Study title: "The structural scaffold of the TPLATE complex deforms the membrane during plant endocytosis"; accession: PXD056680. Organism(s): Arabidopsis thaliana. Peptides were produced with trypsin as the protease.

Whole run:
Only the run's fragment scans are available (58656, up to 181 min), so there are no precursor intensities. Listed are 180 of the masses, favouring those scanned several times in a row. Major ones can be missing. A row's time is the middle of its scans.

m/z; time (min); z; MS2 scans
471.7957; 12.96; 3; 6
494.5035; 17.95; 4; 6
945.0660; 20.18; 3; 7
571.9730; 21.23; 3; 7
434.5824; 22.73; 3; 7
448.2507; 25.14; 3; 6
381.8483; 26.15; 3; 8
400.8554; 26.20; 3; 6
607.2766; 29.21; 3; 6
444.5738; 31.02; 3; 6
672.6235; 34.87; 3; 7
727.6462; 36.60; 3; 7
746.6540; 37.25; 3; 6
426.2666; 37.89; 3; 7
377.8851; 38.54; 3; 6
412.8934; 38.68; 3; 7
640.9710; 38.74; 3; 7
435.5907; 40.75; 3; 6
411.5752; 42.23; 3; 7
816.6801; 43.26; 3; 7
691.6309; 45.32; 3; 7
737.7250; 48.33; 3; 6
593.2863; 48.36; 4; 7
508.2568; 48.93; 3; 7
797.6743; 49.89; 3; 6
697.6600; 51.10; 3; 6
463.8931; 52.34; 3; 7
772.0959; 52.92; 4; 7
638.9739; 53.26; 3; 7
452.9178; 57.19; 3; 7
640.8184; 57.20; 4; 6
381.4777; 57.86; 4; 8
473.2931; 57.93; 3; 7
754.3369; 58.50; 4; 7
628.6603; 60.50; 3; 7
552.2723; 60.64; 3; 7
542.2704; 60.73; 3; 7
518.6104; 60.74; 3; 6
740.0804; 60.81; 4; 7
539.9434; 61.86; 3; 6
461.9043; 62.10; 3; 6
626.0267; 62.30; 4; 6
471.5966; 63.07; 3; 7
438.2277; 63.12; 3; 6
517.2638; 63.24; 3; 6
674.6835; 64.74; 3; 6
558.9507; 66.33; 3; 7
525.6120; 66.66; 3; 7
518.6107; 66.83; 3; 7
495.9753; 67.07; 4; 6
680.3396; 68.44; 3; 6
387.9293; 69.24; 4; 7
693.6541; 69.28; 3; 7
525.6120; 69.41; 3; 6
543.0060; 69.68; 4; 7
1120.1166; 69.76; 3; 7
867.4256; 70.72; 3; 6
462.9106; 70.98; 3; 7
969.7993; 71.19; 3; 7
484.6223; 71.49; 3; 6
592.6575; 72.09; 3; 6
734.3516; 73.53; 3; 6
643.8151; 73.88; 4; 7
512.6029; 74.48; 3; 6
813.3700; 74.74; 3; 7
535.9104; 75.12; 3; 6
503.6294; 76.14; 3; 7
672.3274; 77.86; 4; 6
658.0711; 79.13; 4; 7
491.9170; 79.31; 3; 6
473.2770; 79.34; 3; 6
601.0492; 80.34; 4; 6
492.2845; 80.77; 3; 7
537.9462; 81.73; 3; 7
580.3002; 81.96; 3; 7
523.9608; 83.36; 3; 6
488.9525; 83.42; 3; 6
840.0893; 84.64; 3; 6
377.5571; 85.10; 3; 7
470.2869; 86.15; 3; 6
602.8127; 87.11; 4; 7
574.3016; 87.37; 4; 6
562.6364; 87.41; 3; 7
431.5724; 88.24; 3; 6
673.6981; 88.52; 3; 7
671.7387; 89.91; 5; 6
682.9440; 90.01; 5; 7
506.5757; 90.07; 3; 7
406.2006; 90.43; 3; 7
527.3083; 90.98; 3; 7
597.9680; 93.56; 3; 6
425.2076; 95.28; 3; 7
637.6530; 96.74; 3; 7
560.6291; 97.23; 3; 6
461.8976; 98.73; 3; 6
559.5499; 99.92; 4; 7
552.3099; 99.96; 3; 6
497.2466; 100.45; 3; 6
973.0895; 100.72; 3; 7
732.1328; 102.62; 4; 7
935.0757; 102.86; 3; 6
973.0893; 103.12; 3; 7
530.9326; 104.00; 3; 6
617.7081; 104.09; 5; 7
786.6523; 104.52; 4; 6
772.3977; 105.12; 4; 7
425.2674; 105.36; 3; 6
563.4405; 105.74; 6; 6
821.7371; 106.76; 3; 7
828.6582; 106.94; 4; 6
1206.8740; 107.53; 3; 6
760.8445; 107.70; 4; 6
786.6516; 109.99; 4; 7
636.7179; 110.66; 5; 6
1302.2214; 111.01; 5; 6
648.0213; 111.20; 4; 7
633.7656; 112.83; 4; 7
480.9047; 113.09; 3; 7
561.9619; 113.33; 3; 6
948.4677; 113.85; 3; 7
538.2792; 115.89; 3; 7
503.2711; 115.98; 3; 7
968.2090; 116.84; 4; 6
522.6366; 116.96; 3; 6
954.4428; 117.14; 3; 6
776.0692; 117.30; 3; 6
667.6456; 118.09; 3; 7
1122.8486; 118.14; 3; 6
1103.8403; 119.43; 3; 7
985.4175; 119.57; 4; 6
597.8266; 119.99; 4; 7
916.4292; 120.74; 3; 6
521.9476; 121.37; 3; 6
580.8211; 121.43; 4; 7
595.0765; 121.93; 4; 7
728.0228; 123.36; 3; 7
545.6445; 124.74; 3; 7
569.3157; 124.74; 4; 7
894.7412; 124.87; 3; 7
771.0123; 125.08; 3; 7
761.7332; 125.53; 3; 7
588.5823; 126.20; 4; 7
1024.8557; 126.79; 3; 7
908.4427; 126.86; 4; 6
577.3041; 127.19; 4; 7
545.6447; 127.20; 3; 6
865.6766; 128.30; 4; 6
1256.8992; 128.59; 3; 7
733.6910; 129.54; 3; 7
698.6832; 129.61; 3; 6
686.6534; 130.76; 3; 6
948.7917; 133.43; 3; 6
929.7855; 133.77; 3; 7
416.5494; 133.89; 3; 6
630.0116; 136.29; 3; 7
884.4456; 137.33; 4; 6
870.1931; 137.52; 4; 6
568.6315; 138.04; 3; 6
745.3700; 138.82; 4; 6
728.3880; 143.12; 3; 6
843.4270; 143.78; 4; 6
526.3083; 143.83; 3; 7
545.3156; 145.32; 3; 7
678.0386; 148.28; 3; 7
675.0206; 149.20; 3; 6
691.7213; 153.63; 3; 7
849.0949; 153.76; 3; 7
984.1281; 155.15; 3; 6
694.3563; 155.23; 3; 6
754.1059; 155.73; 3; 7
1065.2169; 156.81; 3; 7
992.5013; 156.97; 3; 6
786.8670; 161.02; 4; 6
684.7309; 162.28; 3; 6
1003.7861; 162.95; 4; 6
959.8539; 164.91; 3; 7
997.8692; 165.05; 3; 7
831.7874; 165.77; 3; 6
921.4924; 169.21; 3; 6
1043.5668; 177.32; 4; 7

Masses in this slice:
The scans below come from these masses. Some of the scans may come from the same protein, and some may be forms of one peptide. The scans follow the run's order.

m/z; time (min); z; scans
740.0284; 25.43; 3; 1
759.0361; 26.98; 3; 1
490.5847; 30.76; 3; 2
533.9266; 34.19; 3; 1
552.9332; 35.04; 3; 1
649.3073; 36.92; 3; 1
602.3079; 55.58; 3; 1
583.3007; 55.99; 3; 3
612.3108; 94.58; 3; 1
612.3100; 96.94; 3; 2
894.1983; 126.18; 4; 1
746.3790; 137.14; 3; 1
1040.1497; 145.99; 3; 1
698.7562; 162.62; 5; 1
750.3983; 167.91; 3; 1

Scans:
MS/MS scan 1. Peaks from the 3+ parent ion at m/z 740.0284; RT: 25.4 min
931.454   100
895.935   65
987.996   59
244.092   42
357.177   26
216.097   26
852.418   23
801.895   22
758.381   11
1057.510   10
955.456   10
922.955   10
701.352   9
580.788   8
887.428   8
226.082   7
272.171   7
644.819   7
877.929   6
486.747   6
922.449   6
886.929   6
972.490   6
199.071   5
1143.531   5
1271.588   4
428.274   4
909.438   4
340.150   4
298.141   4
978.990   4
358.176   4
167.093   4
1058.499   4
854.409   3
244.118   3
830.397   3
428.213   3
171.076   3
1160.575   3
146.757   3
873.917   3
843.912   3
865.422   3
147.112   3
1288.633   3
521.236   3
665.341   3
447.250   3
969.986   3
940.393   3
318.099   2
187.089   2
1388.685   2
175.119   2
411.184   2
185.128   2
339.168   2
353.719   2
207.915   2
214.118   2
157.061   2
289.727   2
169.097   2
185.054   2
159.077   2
Candidates, best first:
1. NELASTSNLQSTPGSSSERPR (prob. 99%)
Labelled peaks:
* 175.12 = y1
* 272.17 = y2
* 428.27 = y3
* 972.49 = y9
* 486.75 = y9²⁺
* 1160.58 = y11
* 580.79 = y11²⁺
* 1288.63 = y12
* 644.82 = y12²⁺
* 701.35 = y13²⁺
* 758.38 = y14²⁺
* 801.90 = y15²⁺
* 852.42 = y16²⁺
* 895.94 = y17²⁺
* 931.45 = y18²⁺
* 988.00 = y19²⁺
* 244.09 = b2
* 357.18 = b3
* 428.21 = b4
* 1058.50 = b10
* 955.46 = y9-NH3
* 1143.53 = y11-NH3
* 1271.59 = y12-NH3
* 843.91 = y16-NH3²⁺
* 886.93 = y17-H2O²⁺
* 887.43 = y17-NH3²⁺
* 922.45 = y18-H2O²⁺
* 978.99 = y19-H2O²⁺
* 226.08 = b2-H2O
* 339.17 = b3-H2O
* 340.15 = b3-NH3
* 411.18 = b4-NH3
* 216.10 = a2
* 159.08 = internal AS
* 185.13 = internal LA
* 922.96 = y18-H2O²⁺ isotope

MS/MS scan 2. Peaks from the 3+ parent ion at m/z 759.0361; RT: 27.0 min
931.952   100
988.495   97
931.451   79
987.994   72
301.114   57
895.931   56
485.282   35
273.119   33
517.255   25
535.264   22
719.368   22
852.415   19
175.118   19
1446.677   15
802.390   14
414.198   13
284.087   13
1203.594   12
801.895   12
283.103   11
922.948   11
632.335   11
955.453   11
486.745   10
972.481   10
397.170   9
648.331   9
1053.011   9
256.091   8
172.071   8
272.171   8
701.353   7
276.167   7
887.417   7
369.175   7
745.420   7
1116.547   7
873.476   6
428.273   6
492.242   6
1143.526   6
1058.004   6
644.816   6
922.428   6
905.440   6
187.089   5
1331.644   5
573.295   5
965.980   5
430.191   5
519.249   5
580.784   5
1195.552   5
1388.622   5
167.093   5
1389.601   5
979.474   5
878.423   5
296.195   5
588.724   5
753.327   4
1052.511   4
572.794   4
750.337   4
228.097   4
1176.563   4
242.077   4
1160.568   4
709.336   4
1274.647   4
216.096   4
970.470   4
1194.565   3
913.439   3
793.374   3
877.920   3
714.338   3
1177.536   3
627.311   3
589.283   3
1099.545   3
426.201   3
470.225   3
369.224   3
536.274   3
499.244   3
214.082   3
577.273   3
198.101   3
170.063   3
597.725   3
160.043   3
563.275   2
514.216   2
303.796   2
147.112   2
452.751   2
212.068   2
Against scan 1, the neutral mass is about 57.02 Da heavier. Recurring here: scan 1's y11²⁺, y12²⁺, y13²⁺, y15²⁺, y16²⁺, y17²⁺, y18²⁺ and y19²⁺. Moved by the same mass: that scan's b2 to 301.11, b3 to 414.20.
Candidates, best first:
1. (cam)-NELASTSNLQSTPGSSSERPR (prob. 60%)
2. NE(cam)LASTSNLQSTPGSSSERPR (prob. 10%)
3. something unlisted (prob. 30%)
Localization is not certain.
Labelled peaks under the best match:
* 175.12 = y1
* 272.17 = y2
* 428.27 = y3
* 972.48 = y9
* 486.75 = y9²⁺
* 1160.57 = y11
* 580.78 = y11²⁺
* 644.82 = y12²⁺
* 701.35 = y13²⁺
* 801.90 = y15²⁺
* 852.42 = y16²⁺
* 895.93 = y17²⁺
* 931.45 = y18²⁺
* 987.99 = y19²⁺
* 1052.51 = y20²⁺
* 172.07 = b1
* 301.11 = b2
* 414.20 = b3
* 955.45 = y9-NH3
* 1143.53 = y11-NH3
* 793.37 = y15-NH3²⁺
* 887.42 = y17-NH3²⁺
* 979.47 = y19-NH3²⁺
* 283.10 = b2-H2O
* 284.09 = b2-NH3
* 397.17 = b3-NH3
* 273.12 = a2
* 216.10 = internal QS
* 802.39 = y15²⁺ isotope
* 931.95 = y18²⁺ isotope
* 988.50 = y19²⁺ isotope
* 1053.01 = y20²⁺ isotope

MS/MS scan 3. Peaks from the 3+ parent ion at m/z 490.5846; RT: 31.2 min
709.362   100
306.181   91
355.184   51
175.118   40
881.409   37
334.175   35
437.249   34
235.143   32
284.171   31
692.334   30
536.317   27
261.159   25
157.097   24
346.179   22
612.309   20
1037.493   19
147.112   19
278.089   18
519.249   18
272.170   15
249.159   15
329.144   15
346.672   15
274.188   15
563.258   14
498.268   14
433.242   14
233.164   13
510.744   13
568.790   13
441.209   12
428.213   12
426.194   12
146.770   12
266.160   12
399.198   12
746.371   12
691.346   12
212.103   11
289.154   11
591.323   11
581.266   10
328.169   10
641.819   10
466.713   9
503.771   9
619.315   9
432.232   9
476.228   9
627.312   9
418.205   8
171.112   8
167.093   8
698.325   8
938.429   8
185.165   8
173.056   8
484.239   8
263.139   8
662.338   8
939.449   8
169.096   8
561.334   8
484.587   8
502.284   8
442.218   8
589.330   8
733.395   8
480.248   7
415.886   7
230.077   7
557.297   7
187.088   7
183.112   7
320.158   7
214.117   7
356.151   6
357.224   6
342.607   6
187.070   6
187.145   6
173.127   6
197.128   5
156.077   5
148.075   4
Candidates, best first:
1. (cam)-LYVGVGDPNVDHK (prob. 90%)
Labelled peaks:
* 147.11 = y1
* 284.17 = y2
* 399.20 = y3
* 498.27 = y4
* 612.31 = y5
* 709.36 = y6
* 355.18 = y6²⁺
* 881.41 = y8
* 441.21 = y8²⁺
* 1037.49 = y10
* 519.25 = y10²⁺
* 568.79 = y11²⁺
* 171.11 = b1
* 334.18 = b2
* 433.24 = b3
* 589.33 = b5
* 266.16 = y2-H2O
* 691.35 = y6-H2O
* 692.33 = y6-NH3
* 346.18 = y6-H2O²⁺
* 346.67 = y6-NH3²⁺
* 510.74 = y10-NH3²⁺
* 306.18 = a2
* 561.33 = a5
* 157.10 = internal VG
* 173.06 = internal GD
* 212.10 = internal PN
* 214.12 = internal NV
* 235.14 = internal YV-CO
* 263.14 = internal YV
* 320.16 = internal YVG
* 329.14 = internal NVD
* 426.19 = internal DPNV
* 563.26 = internal PNVDH

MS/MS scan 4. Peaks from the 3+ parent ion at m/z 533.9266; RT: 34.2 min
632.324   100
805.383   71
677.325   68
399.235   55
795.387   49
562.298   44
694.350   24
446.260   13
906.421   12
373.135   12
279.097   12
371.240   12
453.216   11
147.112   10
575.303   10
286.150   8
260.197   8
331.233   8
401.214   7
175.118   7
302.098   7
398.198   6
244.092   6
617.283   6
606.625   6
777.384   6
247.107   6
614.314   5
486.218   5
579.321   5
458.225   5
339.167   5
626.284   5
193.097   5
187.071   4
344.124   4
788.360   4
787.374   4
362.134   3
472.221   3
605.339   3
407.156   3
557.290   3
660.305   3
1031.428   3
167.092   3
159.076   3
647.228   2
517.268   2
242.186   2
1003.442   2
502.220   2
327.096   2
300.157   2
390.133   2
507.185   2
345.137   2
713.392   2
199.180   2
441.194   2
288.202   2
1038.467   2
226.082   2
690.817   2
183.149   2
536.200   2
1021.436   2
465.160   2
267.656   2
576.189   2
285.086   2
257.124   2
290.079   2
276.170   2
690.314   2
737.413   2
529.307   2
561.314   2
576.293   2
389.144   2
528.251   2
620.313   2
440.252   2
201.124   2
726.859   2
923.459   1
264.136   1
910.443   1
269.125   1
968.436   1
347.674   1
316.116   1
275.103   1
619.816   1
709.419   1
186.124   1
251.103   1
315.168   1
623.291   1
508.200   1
Candidates, best first:
1. REIYDQYGEDALK (prob. 99%)
Labelled peaks:
* 147.11 = y1
* 260.20 = y2
* 331.23 = y3
* 446.26 = y4
* 575.30 = y5
* 632.32 = y6
* 795.39 = y7
* 398.20 = y7²⁺
* 1038.47 = y9
* 286.15 = b2
* 399.24 = b3
* 562.30 = b4
* 677.33 = b5
* 339.17 = b5²⁺
* 805.38 = b6
* 242.19 = y2-H2O
* 557.29 = y5-H2O
* 614.31 = y6-H2O
* 777.38 = y7-H2O
* 906.42 = y8-NH3
* 269.13 = b2-NH3
* 787.37 = b6-H2O
* 788.36 = b6-NH3
* 371.24 = a3
* 528.25 = parent-NH3³⁺
* 159.08 = internal GE-CO
* 187.07 = internal GE
* 244.09 = internal DQ
* 251.10 = internal YD-CO
* 279.10 = internal YD
* 300.16 = internal DAL
* 302.10 = internal GED
* 316.12 = internal EDA
* 373.14 = internal GEDA
* 407.16 = internal YDQ
* 465.16 = internal YGED

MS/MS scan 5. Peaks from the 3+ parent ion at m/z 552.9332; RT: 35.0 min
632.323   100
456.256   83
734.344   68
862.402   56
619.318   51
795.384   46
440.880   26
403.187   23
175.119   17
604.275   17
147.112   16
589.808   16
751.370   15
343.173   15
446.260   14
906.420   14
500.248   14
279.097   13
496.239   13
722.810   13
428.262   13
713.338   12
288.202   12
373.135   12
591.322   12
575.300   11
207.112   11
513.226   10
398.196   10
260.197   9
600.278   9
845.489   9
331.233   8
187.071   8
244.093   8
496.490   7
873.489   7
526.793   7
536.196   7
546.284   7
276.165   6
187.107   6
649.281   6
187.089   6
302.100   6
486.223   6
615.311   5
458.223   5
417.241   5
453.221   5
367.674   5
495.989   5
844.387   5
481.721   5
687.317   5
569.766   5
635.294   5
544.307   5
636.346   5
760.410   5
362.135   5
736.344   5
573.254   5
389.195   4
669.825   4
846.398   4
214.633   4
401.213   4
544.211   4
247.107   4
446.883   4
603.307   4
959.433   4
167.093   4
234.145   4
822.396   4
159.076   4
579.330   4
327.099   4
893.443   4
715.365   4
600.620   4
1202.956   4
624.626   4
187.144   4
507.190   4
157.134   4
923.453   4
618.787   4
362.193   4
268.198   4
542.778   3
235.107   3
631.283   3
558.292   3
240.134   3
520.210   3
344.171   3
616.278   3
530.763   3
Against scan 4, the neutral mass is about 57.02 Da heavier. Shared peaks include that scan's y1, y2, y3, y4, y5, y6, y7 and y7²⁺. Shifted by that mass, divided by the ion's charge: scan 4's b2 to 343.17, b3 to 456.26, b4 to 619.32, b5 to 734.34, b5²⁺ to 367.67.
Candidates, best first:
1. (cam)-REIYDQYGEDALK (prob. 65%)
2. RE(cam)IYDQYGEDALK (prob. 5%)
3. something unlisted (prob. 30%)
Localization is not certain.
Labelled peaks under the best match:
* 147.11 = y1
* 260.20 = y2
* 331.23 = y3
* 446.26 = y4
* 575.30 = y5
* 632.32 = y6
* 795.38 = y7
* 398.20 = y7²⁺
* 923.45 = y8
* 343.17 = b2
* 456.26 = b3
* 619.32 = b4
* 734.34 = b5
* 367.67 = b5²⁺
* 862.40 = b6
* 389.20 = y7-H2O²⁺
* 906.42 = y8-NH3
* 453.22 = y8-H2O²⁺
* 844.39 = b6-H2O
* 428.26 = a3
* 591.32 = a4
* 159.08 = internal GE-CO
* 187.07 = internal GE
* 244.09 = internal DQ
* 279.10 = internal YD
* 302.10 = internal GED
* 373.14 = internal GEDA

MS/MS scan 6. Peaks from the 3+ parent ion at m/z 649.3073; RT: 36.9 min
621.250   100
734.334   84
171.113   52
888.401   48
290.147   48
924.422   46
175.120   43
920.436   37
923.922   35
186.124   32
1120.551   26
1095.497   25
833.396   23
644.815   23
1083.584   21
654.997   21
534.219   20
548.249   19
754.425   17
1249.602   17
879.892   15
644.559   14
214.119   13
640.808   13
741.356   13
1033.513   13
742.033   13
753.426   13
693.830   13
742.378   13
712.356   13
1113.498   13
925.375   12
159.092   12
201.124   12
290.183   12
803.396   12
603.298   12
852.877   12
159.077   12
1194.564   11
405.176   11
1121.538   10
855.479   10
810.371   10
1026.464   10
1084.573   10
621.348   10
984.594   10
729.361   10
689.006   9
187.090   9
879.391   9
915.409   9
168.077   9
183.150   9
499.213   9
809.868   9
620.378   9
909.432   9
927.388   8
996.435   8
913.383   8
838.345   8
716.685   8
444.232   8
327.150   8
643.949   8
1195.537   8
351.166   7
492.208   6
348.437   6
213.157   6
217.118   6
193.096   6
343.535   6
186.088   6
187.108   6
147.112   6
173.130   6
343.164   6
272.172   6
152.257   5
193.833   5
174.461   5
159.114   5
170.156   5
Candidates, best first:
1. VAASC(cam)AHESLSVLSEDDR (prob. 90%)
Labelled peaks:
* 175.12 = y1
* 290.15 = y2
* 405.18 = y3
* 534.22 = y4
* 621.25 = y5
* 734.33 = y6
* 833.40 = y7
* 920.44 = y8
* 1033.51 = y9
* 1120.55 = y10
* 1249.60 = y11
* 693.83 = y12²⁺
* 729.36 = y13²⁺
* 852.88 = y15²⁺
* 888.40 = y16²⁺
* 923.92 = y17²⁺
* 171.11 = b2
* 913.38 = b9
* 1026.46 = b10
* 1113.50 = b11
* 879.39 = y16-H2O²⁺
* 879.89 = y16-NH3²⁺
* 915.41 = y17-NH3²⁺
* 1095.50 = b11-H2O
* 548.25 = b11-H2O²⁺
* 1194.56 = b12-H2O
* 159.08 = internal AS
* 159.11 = internal SV-CO
* 173.13 = internal SL-CO
* 187.11 = internal SV
* 201.12 = internal SL
* 924.42 = y17²⁺ isotope

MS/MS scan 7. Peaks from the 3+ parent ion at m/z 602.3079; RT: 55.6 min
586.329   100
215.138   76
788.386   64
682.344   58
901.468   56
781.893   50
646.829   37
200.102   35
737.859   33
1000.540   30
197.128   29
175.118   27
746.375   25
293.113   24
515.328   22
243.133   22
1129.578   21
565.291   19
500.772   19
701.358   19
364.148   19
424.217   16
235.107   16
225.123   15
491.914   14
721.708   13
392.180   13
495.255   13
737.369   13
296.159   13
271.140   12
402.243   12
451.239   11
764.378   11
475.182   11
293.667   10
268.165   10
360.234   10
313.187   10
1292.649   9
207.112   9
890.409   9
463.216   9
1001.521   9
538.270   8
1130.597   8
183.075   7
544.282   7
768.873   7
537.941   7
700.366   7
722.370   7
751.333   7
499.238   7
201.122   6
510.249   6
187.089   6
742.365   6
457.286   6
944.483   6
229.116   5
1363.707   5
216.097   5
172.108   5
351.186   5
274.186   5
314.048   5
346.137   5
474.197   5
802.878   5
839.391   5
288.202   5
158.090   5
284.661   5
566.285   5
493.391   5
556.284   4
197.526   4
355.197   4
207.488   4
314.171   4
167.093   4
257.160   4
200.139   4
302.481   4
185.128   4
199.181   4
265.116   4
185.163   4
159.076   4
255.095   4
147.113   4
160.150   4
Candidates, best first:
1. ELAQAYEVLSDPEK(cam)R (prob. 75%)
2. ELAQAYEVLSDPE(cam)KR (prob. 15%)
Localization is not certain.
Labelled peaks under the best match:
* 175.12 = y1
* 360.23 = y2
* 586.33 = y4
* 293.67 = y4²⁺
* 701.36 = y5
* 351.19 = y5²⁺
* 788.39 = y6
* 901.47 = y7
* 451.24 = y7²⁺
* 1000.54 = y8
* 500.77 = y8²⁺
* 1129.58 = y9
* 565.29 = y9²⁺
* 1292.65 = y10
* 646.83 = y10²⁺
* 682.34 = y11²⁺
* 746.38 = y12²⁺
* 781.89 = y13²⁺
* 243.13 = b2
* 314.17 = b3
* 158.09 = y1-NH3
* 172.11 = y2-NH3²⁺
* 284.66 = y4-H2O²⁺
* 556.28 = y9-H2O²⁺
* 737.37 = y12-H2O²⁺
* 737.86 = y12-NH3²⁺
* 225.12 = b2-H2O
* 296.16 = b3-H2O
* 424.22 = b4-H2O
* 495.26 = b5-H2O
* 215.14 = a2
* 185.13 = internal LA
* 200.10 = internal AQ
* 201.12 = internal LS
* 207.11 = internal AY-CO
* 229.12 = internal EV
* 235.11 = internal AY
* 265.12 = internal YE-CO
* 271.14 = internal AQA
* 293.11 = internal YE
* 313.19 = internal LAQ
* 346.14 = internal AYE-H2O
* 364.15 = internal AYE
* 392.18 = internal YEV
* 463.22 = internal AYEV

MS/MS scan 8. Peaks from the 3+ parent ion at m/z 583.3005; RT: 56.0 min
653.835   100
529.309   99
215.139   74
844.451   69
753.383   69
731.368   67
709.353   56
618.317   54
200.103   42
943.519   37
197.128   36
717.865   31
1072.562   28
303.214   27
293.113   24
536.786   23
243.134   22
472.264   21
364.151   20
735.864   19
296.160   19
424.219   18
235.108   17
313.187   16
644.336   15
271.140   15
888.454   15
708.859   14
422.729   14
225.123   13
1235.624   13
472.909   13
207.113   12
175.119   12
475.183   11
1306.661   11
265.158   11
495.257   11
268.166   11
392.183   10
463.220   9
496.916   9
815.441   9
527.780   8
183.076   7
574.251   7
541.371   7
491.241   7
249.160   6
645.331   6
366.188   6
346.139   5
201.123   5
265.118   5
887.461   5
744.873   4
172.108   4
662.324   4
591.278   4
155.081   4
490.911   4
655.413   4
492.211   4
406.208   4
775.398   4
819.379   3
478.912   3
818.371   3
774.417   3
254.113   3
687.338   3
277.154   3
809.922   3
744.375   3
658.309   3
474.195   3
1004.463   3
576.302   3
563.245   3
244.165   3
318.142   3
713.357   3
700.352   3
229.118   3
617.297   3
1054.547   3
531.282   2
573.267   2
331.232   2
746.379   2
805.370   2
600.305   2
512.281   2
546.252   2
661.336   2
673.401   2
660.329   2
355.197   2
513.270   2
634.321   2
Candidates, best first:
1. ELAQAYEVLSDPEKR (prob. 99%)
Labelled peaks:
* 175.12 = y1
* 303.21 = y2
* 529.31 = y4
* 265.16 = y4²⁺
* 644.34 = y5
* 731.37 = y6
* 366.19 = y6²⁺
* 844.45 = y7
* 422.73 = y7²⁺
* 943.52 = y8
* 472.26 = y8²⁺
* 1072.56 = y9
* 536.79 = y9²⁺
* 1235.62 = y10
* 618.32 = y10²⁺
* 1306.66 = y11
* 653.84 = y11²⁺
* 717.87 = y12²⁺
* 478.91 = y12³⁺
* 753.38 = y13²⁺
* 809.92 = y14²⁺
* 243.13 = b2
* 513.27 = b5
* 805.37 = b7
* 512.28 = y4-NH3
* 713.36 = y6-H2O
* 1054.55 = y9-H2O
* 527.78 = y9-H2O²⁺
* 708.86 = y12-H2O²⁺
* 709.35 = y12-NH3²⁺
* 744.38 = y13-H2O²⁺
* 744.87 = y13-NH3²⁺
* 225.12 = b2-H2O
* 296.16 = b3-H2O
* 424.22 = b4-H2O
* 495.26 = b5-H2O
* 215.14 = a2
* 172.11 = internal AQ-CO
* 200.10 = internal AQ
* 201.12 = internal LS
* 207.11 = internal AY-CO
* 229.12 = internal EV
* 235.11 = internal AY
* 265.12 = internal YE-CO
* 271.14 = internal AQA
* 293.11 = internal YE
* 313.19 = internal LAQ
* 346.14 = internal AYE-H2O
* 355.20 = internal PEK
* 364.15 = internal AYE
* 392.18 = internal YEV
* 463.22 = internal AYEV
* 492.21 = internal QAYE

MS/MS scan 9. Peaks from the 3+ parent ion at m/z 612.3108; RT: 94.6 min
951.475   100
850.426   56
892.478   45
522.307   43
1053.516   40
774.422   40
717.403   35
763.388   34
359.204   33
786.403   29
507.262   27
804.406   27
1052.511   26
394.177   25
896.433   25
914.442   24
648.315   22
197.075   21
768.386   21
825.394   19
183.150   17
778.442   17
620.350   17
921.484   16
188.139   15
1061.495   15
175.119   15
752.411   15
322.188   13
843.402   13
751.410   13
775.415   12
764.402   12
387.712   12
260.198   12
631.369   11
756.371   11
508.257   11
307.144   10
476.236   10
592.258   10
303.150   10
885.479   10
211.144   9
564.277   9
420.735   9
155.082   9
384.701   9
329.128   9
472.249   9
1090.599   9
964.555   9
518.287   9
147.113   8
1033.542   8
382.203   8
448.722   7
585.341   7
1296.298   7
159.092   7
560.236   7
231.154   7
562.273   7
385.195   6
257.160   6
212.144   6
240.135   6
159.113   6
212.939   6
Candidates, best first:
1. ALHE(cam)TFSAFGPILSC(cam)K (prob. 60%)
2. ALH(cam)ETFSAFGPILSC(cam)K (prob. 10%)
3. something unlisted (prob. 30%)
Localization is not certain.
Labelled peaks under the best match:
* 147.11 = y1
* 307.14 = y2
* 394.18 = y3
* 507.26 = y4
* 620.35 = y5
* 717.40 = y6
* 359.20 = y6²⁺
* 774.42 = y7
* 387.71 = y7²⁺
* 921.48 = y8
* 322.19 = b3
* 508.26 = b4
* 756.37 = b6
* 843.40 = b7
* 914.44 = b8
* 825.39 = b7-H2O
* 896.43 = b8-H2O
* 448.72 = b8-H2O²⁺

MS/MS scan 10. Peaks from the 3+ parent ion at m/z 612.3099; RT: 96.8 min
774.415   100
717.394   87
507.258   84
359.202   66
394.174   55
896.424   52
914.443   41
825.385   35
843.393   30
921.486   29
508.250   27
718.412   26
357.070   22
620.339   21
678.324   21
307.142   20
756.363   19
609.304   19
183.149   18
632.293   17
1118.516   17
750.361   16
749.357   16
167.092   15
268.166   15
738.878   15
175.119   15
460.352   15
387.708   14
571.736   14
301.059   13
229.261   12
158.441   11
Candidates, best first:
1. ALH(cam)ETFSAFGPILSC(cam)K (prob. 40%)
2. (cam)-ALHETFSAFGPILSC(cam)K (prob. 20%)
3. ALHE(cam)TFSAFGPILSC(cam)K (prob. 10%)
4. something unlisted (prob. 30%)
Localization is not certain.
Labelled peaks under the best match:
* 307.14 = y2
* 394.17 = y3
* 507.26 = y4
* 620.34 = y5
* 717.39 = y6
* 359.20 = y6²⁺
* 774.42 = y7
* 387.71 = y7²⁺
* 921.49 = y8
* 508.25 = b4
* 609.30 = b5
* 756.36 = b6
* 843.39 = b7
* 914.44 = b8
* 1118.52 = b10
* 825.39 = b7-H2O
* 896.42 = b8-H2O
* 268.17 = internal GPI

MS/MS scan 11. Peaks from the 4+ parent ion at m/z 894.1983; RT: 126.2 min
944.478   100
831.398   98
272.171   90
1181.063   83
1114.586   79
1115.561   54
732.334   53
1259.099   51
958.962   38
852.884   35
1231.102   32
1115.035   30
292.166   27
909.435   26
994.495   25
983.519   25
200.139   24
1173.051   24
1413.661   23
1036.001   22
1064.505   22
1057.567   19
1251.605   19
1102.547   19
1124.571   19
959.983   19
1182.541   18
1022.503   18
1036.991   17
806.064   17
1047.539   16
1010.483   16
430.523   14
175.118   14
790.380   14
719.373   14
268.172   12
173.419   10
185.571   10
Candidates, best first: unknown

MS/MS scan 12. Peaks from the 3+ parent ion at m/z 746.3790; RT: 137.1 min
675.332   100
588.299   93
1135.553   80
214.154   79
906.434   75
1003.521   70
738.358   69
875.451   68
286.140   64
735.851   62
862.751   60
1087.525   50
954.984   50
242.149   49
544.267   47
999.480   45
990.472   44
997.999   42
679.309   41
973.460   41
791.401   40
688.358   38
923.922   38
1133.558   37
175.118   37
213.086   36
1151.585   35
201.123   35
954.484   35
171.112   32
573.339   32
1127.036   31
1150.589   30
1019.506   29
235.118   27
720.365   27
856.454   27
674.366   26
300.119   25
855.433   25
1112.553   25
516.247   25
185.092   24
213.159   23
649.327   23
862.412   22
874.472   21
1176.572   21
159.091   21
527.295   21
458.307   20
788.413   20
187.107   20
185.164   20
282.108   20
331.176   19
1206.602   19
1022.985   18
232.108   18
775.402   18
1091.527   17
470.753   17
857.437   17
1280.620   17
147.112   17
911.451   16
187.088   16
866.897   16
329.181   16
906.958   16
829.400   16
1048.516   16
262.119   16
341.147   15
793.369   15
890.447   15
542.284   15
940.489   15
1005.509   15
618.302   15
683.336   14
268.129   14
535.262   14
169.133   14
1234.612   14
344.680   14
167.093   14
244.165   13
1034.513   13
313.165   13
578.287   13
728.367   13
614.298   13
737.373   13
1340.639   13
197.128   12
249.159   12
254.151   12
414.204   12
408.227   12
Candidates, best first:
1. LYIHFTVEFPDSLSPDQTK (prob. 99%)
Labelled peaks:
* 147.11 = y1
* 588.30 = y5
* 675.33 = y6
* 788.41 = y7
* 875.45 = y8
* 990.47 = y9
* 1087.53 = y10
* 544.27 = y10²⁺
* 527.30 = b4
* 674.37 = b5
* 775.40 = b6
* 874.47 = b7
* 1003.52 = b8
* 1150.59 = b9
* 286.14 = y5-NH3²⁺
* 857.44 = y8-H2O
* 973.46 = y9-NH3
* 535.26 = y10-H2O²⁺
* 249.16 = a2
* 282.11 = internal PDS-H2O
* 300.12 = internal PDS
* 341.15 = internal PDQ
* 1151.59 = b9 isotope

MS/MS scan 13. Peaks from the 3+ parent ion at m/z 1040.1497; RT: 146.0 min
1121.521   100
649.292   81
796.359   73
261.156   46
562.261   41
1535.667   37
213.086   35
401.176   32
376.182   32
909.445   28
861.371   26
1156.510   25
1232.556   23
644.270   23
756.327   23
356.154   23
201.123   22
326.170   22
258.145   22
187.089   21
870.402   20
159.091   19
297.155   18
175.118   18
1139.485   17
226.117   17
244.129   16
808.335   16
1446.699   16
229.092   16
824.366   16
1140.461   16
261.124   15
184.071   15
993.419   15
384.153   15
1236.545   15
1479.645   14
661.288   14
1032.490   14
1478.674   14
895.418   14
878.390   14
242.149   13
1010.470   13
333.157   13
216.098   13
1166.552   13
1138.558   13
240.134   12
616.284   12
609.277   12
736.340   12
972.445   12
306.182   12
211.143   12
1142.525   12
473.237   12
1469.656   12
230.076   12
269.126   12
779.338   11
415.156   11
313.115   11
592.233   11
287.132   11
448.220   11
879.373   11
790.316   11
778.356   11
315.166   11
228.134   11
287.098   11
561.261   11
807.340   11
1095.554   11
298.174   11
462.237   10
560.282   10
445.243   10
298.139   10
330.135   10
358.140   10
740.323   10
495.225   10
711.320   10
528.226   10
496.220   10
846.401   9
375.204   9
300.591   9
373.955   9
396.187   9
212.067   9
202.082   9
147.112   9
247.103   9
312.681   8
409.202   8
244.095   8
Candidates, best first:
1. ATNNPYYANFINSLGGGDQPDIFSWDNK (prob. 99%)
Labelled peaks:
* 147.11 = y1
* 261.16 = y2
* 376.18 = y3
* 562.26 = y4
* 649.29 = y5
* 796.36 = y6
* 909.45 = y7
* 1121.52 = y9
* 561.26 = y9²⁺
* 711.32 = y12²⁺
* 1478.67 = y13
* 1535.67 = y14
* 287.13 = b3
* 401.18 = b4
* 661.29 = b6
* 824.37 = b7
* 1156.51 = b10
* 244.13 = y2-NH3
* 778.36 = y6-H2O
* 779.34 = y6-NH3
* 1232.56 = y10-NH3
* 616.28 = y10-H2O²⁺
* 269.13 = b3-H2O
* 384.15 = b4-NH3
* 644.27 = b6-NH3
* 807.34 = b7-NH3
* 1139.49 = b10-NH3
* 184.07 = internal NS-H2O
* 201.12 = internal SL
* 202.08 = internal NS
* 213.09 = internal PD
* 216.10 = internal TN
* 226.12 = internal QP
* 228.13 = internal IN
* 229.09 = internal NN
* 230.08 = internal DN
* 240.13 = internal SLG-H2O
* 258.15 = internal SLG
* 261.12 = internal PY
* 287.10 = internal GGGD
* 297.16 = internal INS-H2O
* 315.17 = internal INS
* 326.17 = internal PDI
* 333.16 = internal ANF
* 375.20 = internal NFI
* 473.24 = internal PDIF
* 495.23 = internal PYYA
* 496.22 = internal YANF
* 159.09 = immonium W

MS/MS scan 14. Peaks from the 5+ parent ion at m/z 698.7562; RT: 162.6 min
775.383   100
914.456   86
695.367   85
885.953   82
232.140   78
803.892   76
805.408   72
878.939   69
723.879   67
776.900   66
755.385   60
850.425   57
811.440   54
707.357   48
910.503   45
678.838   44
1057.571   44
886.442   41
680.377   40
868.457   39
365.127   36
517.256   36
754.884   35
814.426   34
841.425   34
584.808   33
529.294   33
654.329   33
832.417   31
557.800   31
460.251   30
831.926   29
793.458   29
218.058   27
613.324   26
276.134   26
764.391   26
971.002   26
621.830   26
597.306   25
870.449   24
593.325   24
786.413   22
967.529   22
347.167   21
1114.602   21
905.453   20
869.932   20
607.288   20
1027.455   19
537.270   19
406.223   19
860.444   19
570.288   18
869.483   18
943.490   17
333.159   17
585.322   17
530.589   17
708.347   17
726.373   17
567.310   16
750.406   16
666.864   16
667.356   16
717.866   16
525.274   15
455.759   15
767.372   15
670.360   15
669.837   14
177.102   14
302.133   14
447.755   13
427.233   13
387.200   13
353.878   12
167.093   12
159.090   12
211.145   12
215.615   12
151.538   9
Candidates, best first:
1. KGEDLFVEH(cam)TLSLTEALC(cam)GFQFVLTHLDGR (prob. 35%)
2. (cam)-KGEDLFVEHTLSLTEALC(cam)GFQFVLTHLDGR (prob. 15%)
3. KGEDLFVE(cam)HTLSLTEALC(cam)GFQFVLTHLDGR (prob. 10%)
4. KGE(cam)DLFVEHTLSLTEALC(cam)GFQFVLTHLDGR (prob. 5%)
5. something unlisted (prob. 35%)
Localization is not certain.
Labelled peaks under the best match:
* 232.14 = y2
* 347.17 = y3
* 460.25 = y4
* 597.31 = y5
* 811.44 = y7
* 406.22 = y7²⁺
* 910.50 = y8
* 455.76 = y8²⁺
* 1057.57 = y9
* 529.29 = y9²⁺
* 593.33 = y10²⁺
* 666.86 = y11²⁺
* 695.37 = y12²⁺
* 775.38 = y13²⁺
* 517.26 = y13³⁺
* 831.93 = y14²⁺
* 607.29 = b10²⁺
* 707.36 = b12²⁺
* 814.43 = b14²⁺
* 878.94 = b15²⁺
* 914.46 = b16²⁺
* 971.00 = b17²⁺
* 584.81 = y10-NH3²⁺
* 525.27 = b5-H2O
* 754.88 = b13-H2O²⁺
* 755.39 = b13-NH3²⁺
* 805.41 = b14-H2O²⁺
* 869.93 = b15-H2O²⁺
* 905.45 = b16-H2O²⁺
* 218.06 = internal C(cam)G
* 276.13 = internal FQ
* 302.13 = internal TEA
* 365.13 = internal C(cam)GF

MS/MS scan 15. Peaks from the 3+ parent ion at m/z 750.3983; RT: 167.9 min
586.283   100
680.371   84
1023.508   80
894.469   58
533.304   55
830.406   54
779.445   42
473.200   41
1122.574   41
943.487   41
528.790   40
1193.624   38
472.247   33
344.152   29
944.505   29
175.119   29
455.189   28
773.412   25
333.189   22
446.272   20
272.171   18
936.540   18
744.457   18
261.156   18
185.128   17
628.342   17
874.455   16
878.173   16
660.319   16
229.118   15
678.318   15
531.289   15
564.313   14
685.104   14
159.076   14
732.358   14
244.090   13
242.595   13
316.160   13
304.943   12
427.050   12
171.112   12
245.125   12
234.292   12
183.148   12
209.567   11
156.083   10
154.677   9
Candidates, best first: unassigned

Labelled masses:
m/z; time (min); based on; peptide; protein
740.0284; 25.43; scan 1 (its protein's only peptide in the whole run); NELASTSNLQSTPGSSSERPR; BZIP domain-containing protein (A0A178WMD0) (rests on one peptide)
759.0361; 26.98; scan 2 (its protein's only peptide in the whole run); (cam)-NELASTSNLQSTPGSSSERPR (uncertain); BZIP domain-containing protein (A0A178WMD0), if the peptide is right (rests on one peptide)
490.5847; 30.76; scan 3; (cam)-LYVGVGDPNVDHK; Endoglucanase (A0A5S9WTR0)
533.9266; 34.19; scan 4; REIYDQYGEDALK; ATJ3 (or a close relative)
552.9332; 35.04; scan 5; (cam)-REIYDQYGEDALK (uncertain); ATJ3 (or a close relative), if the peptide is right
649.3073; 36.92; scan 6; VAASC(cam)AHESLSVLSEDDR; SWI3C
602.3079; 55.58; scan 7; ELAQAYEVLSDPEK(cam)R (site uncertain); ATJ3 (or a close relative)
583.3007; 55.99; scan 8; ELAQAYEVLSDPEKR; ATJ3 (or a close relative)
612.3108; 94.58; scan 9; ALHE(cam)TFSAFGPILSC(cam)K (uncertain); PAB8, if the peptide is right
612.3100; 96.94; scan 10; ALH(cam)ETFSAFGPILSC(cam)K (only a guess); PAB8, if the peptide is right
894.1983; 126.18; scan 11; unknown; -
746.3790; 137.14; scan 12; LYIHFTVEFPDSLSPDQTK; ATJ3
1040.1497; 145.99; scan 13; ATNNPYYANFINSLGGGDQPDIFSWDNK; Endoglucanase (A0A5S9WTR0)
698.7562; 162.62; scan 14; KGEDLFVEH(cam)TLSLTEALC(cam)GFQFVLTHLDGR (only a guess); ATJ3, if the peptide is right
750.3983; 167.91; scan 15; unknown; -

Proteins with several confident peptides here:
- Scans 3 and 13: 2 peptides of Endoglucanase (C24_LOCUS6067, A0A5S9WTR0). These scans cover residues 132-144 and 246-273 of its 484 residues.
- Scans 4, 7, 8 and 12: 3 peptides of Chaperone protein dnaJ 3 (ATJ3, Q94AW8). These scans cover residues 54-80 and 334-352 of its 420 residues. 2 of the peptides could also come from a close relative. Scans 5 and 14 may belong here too.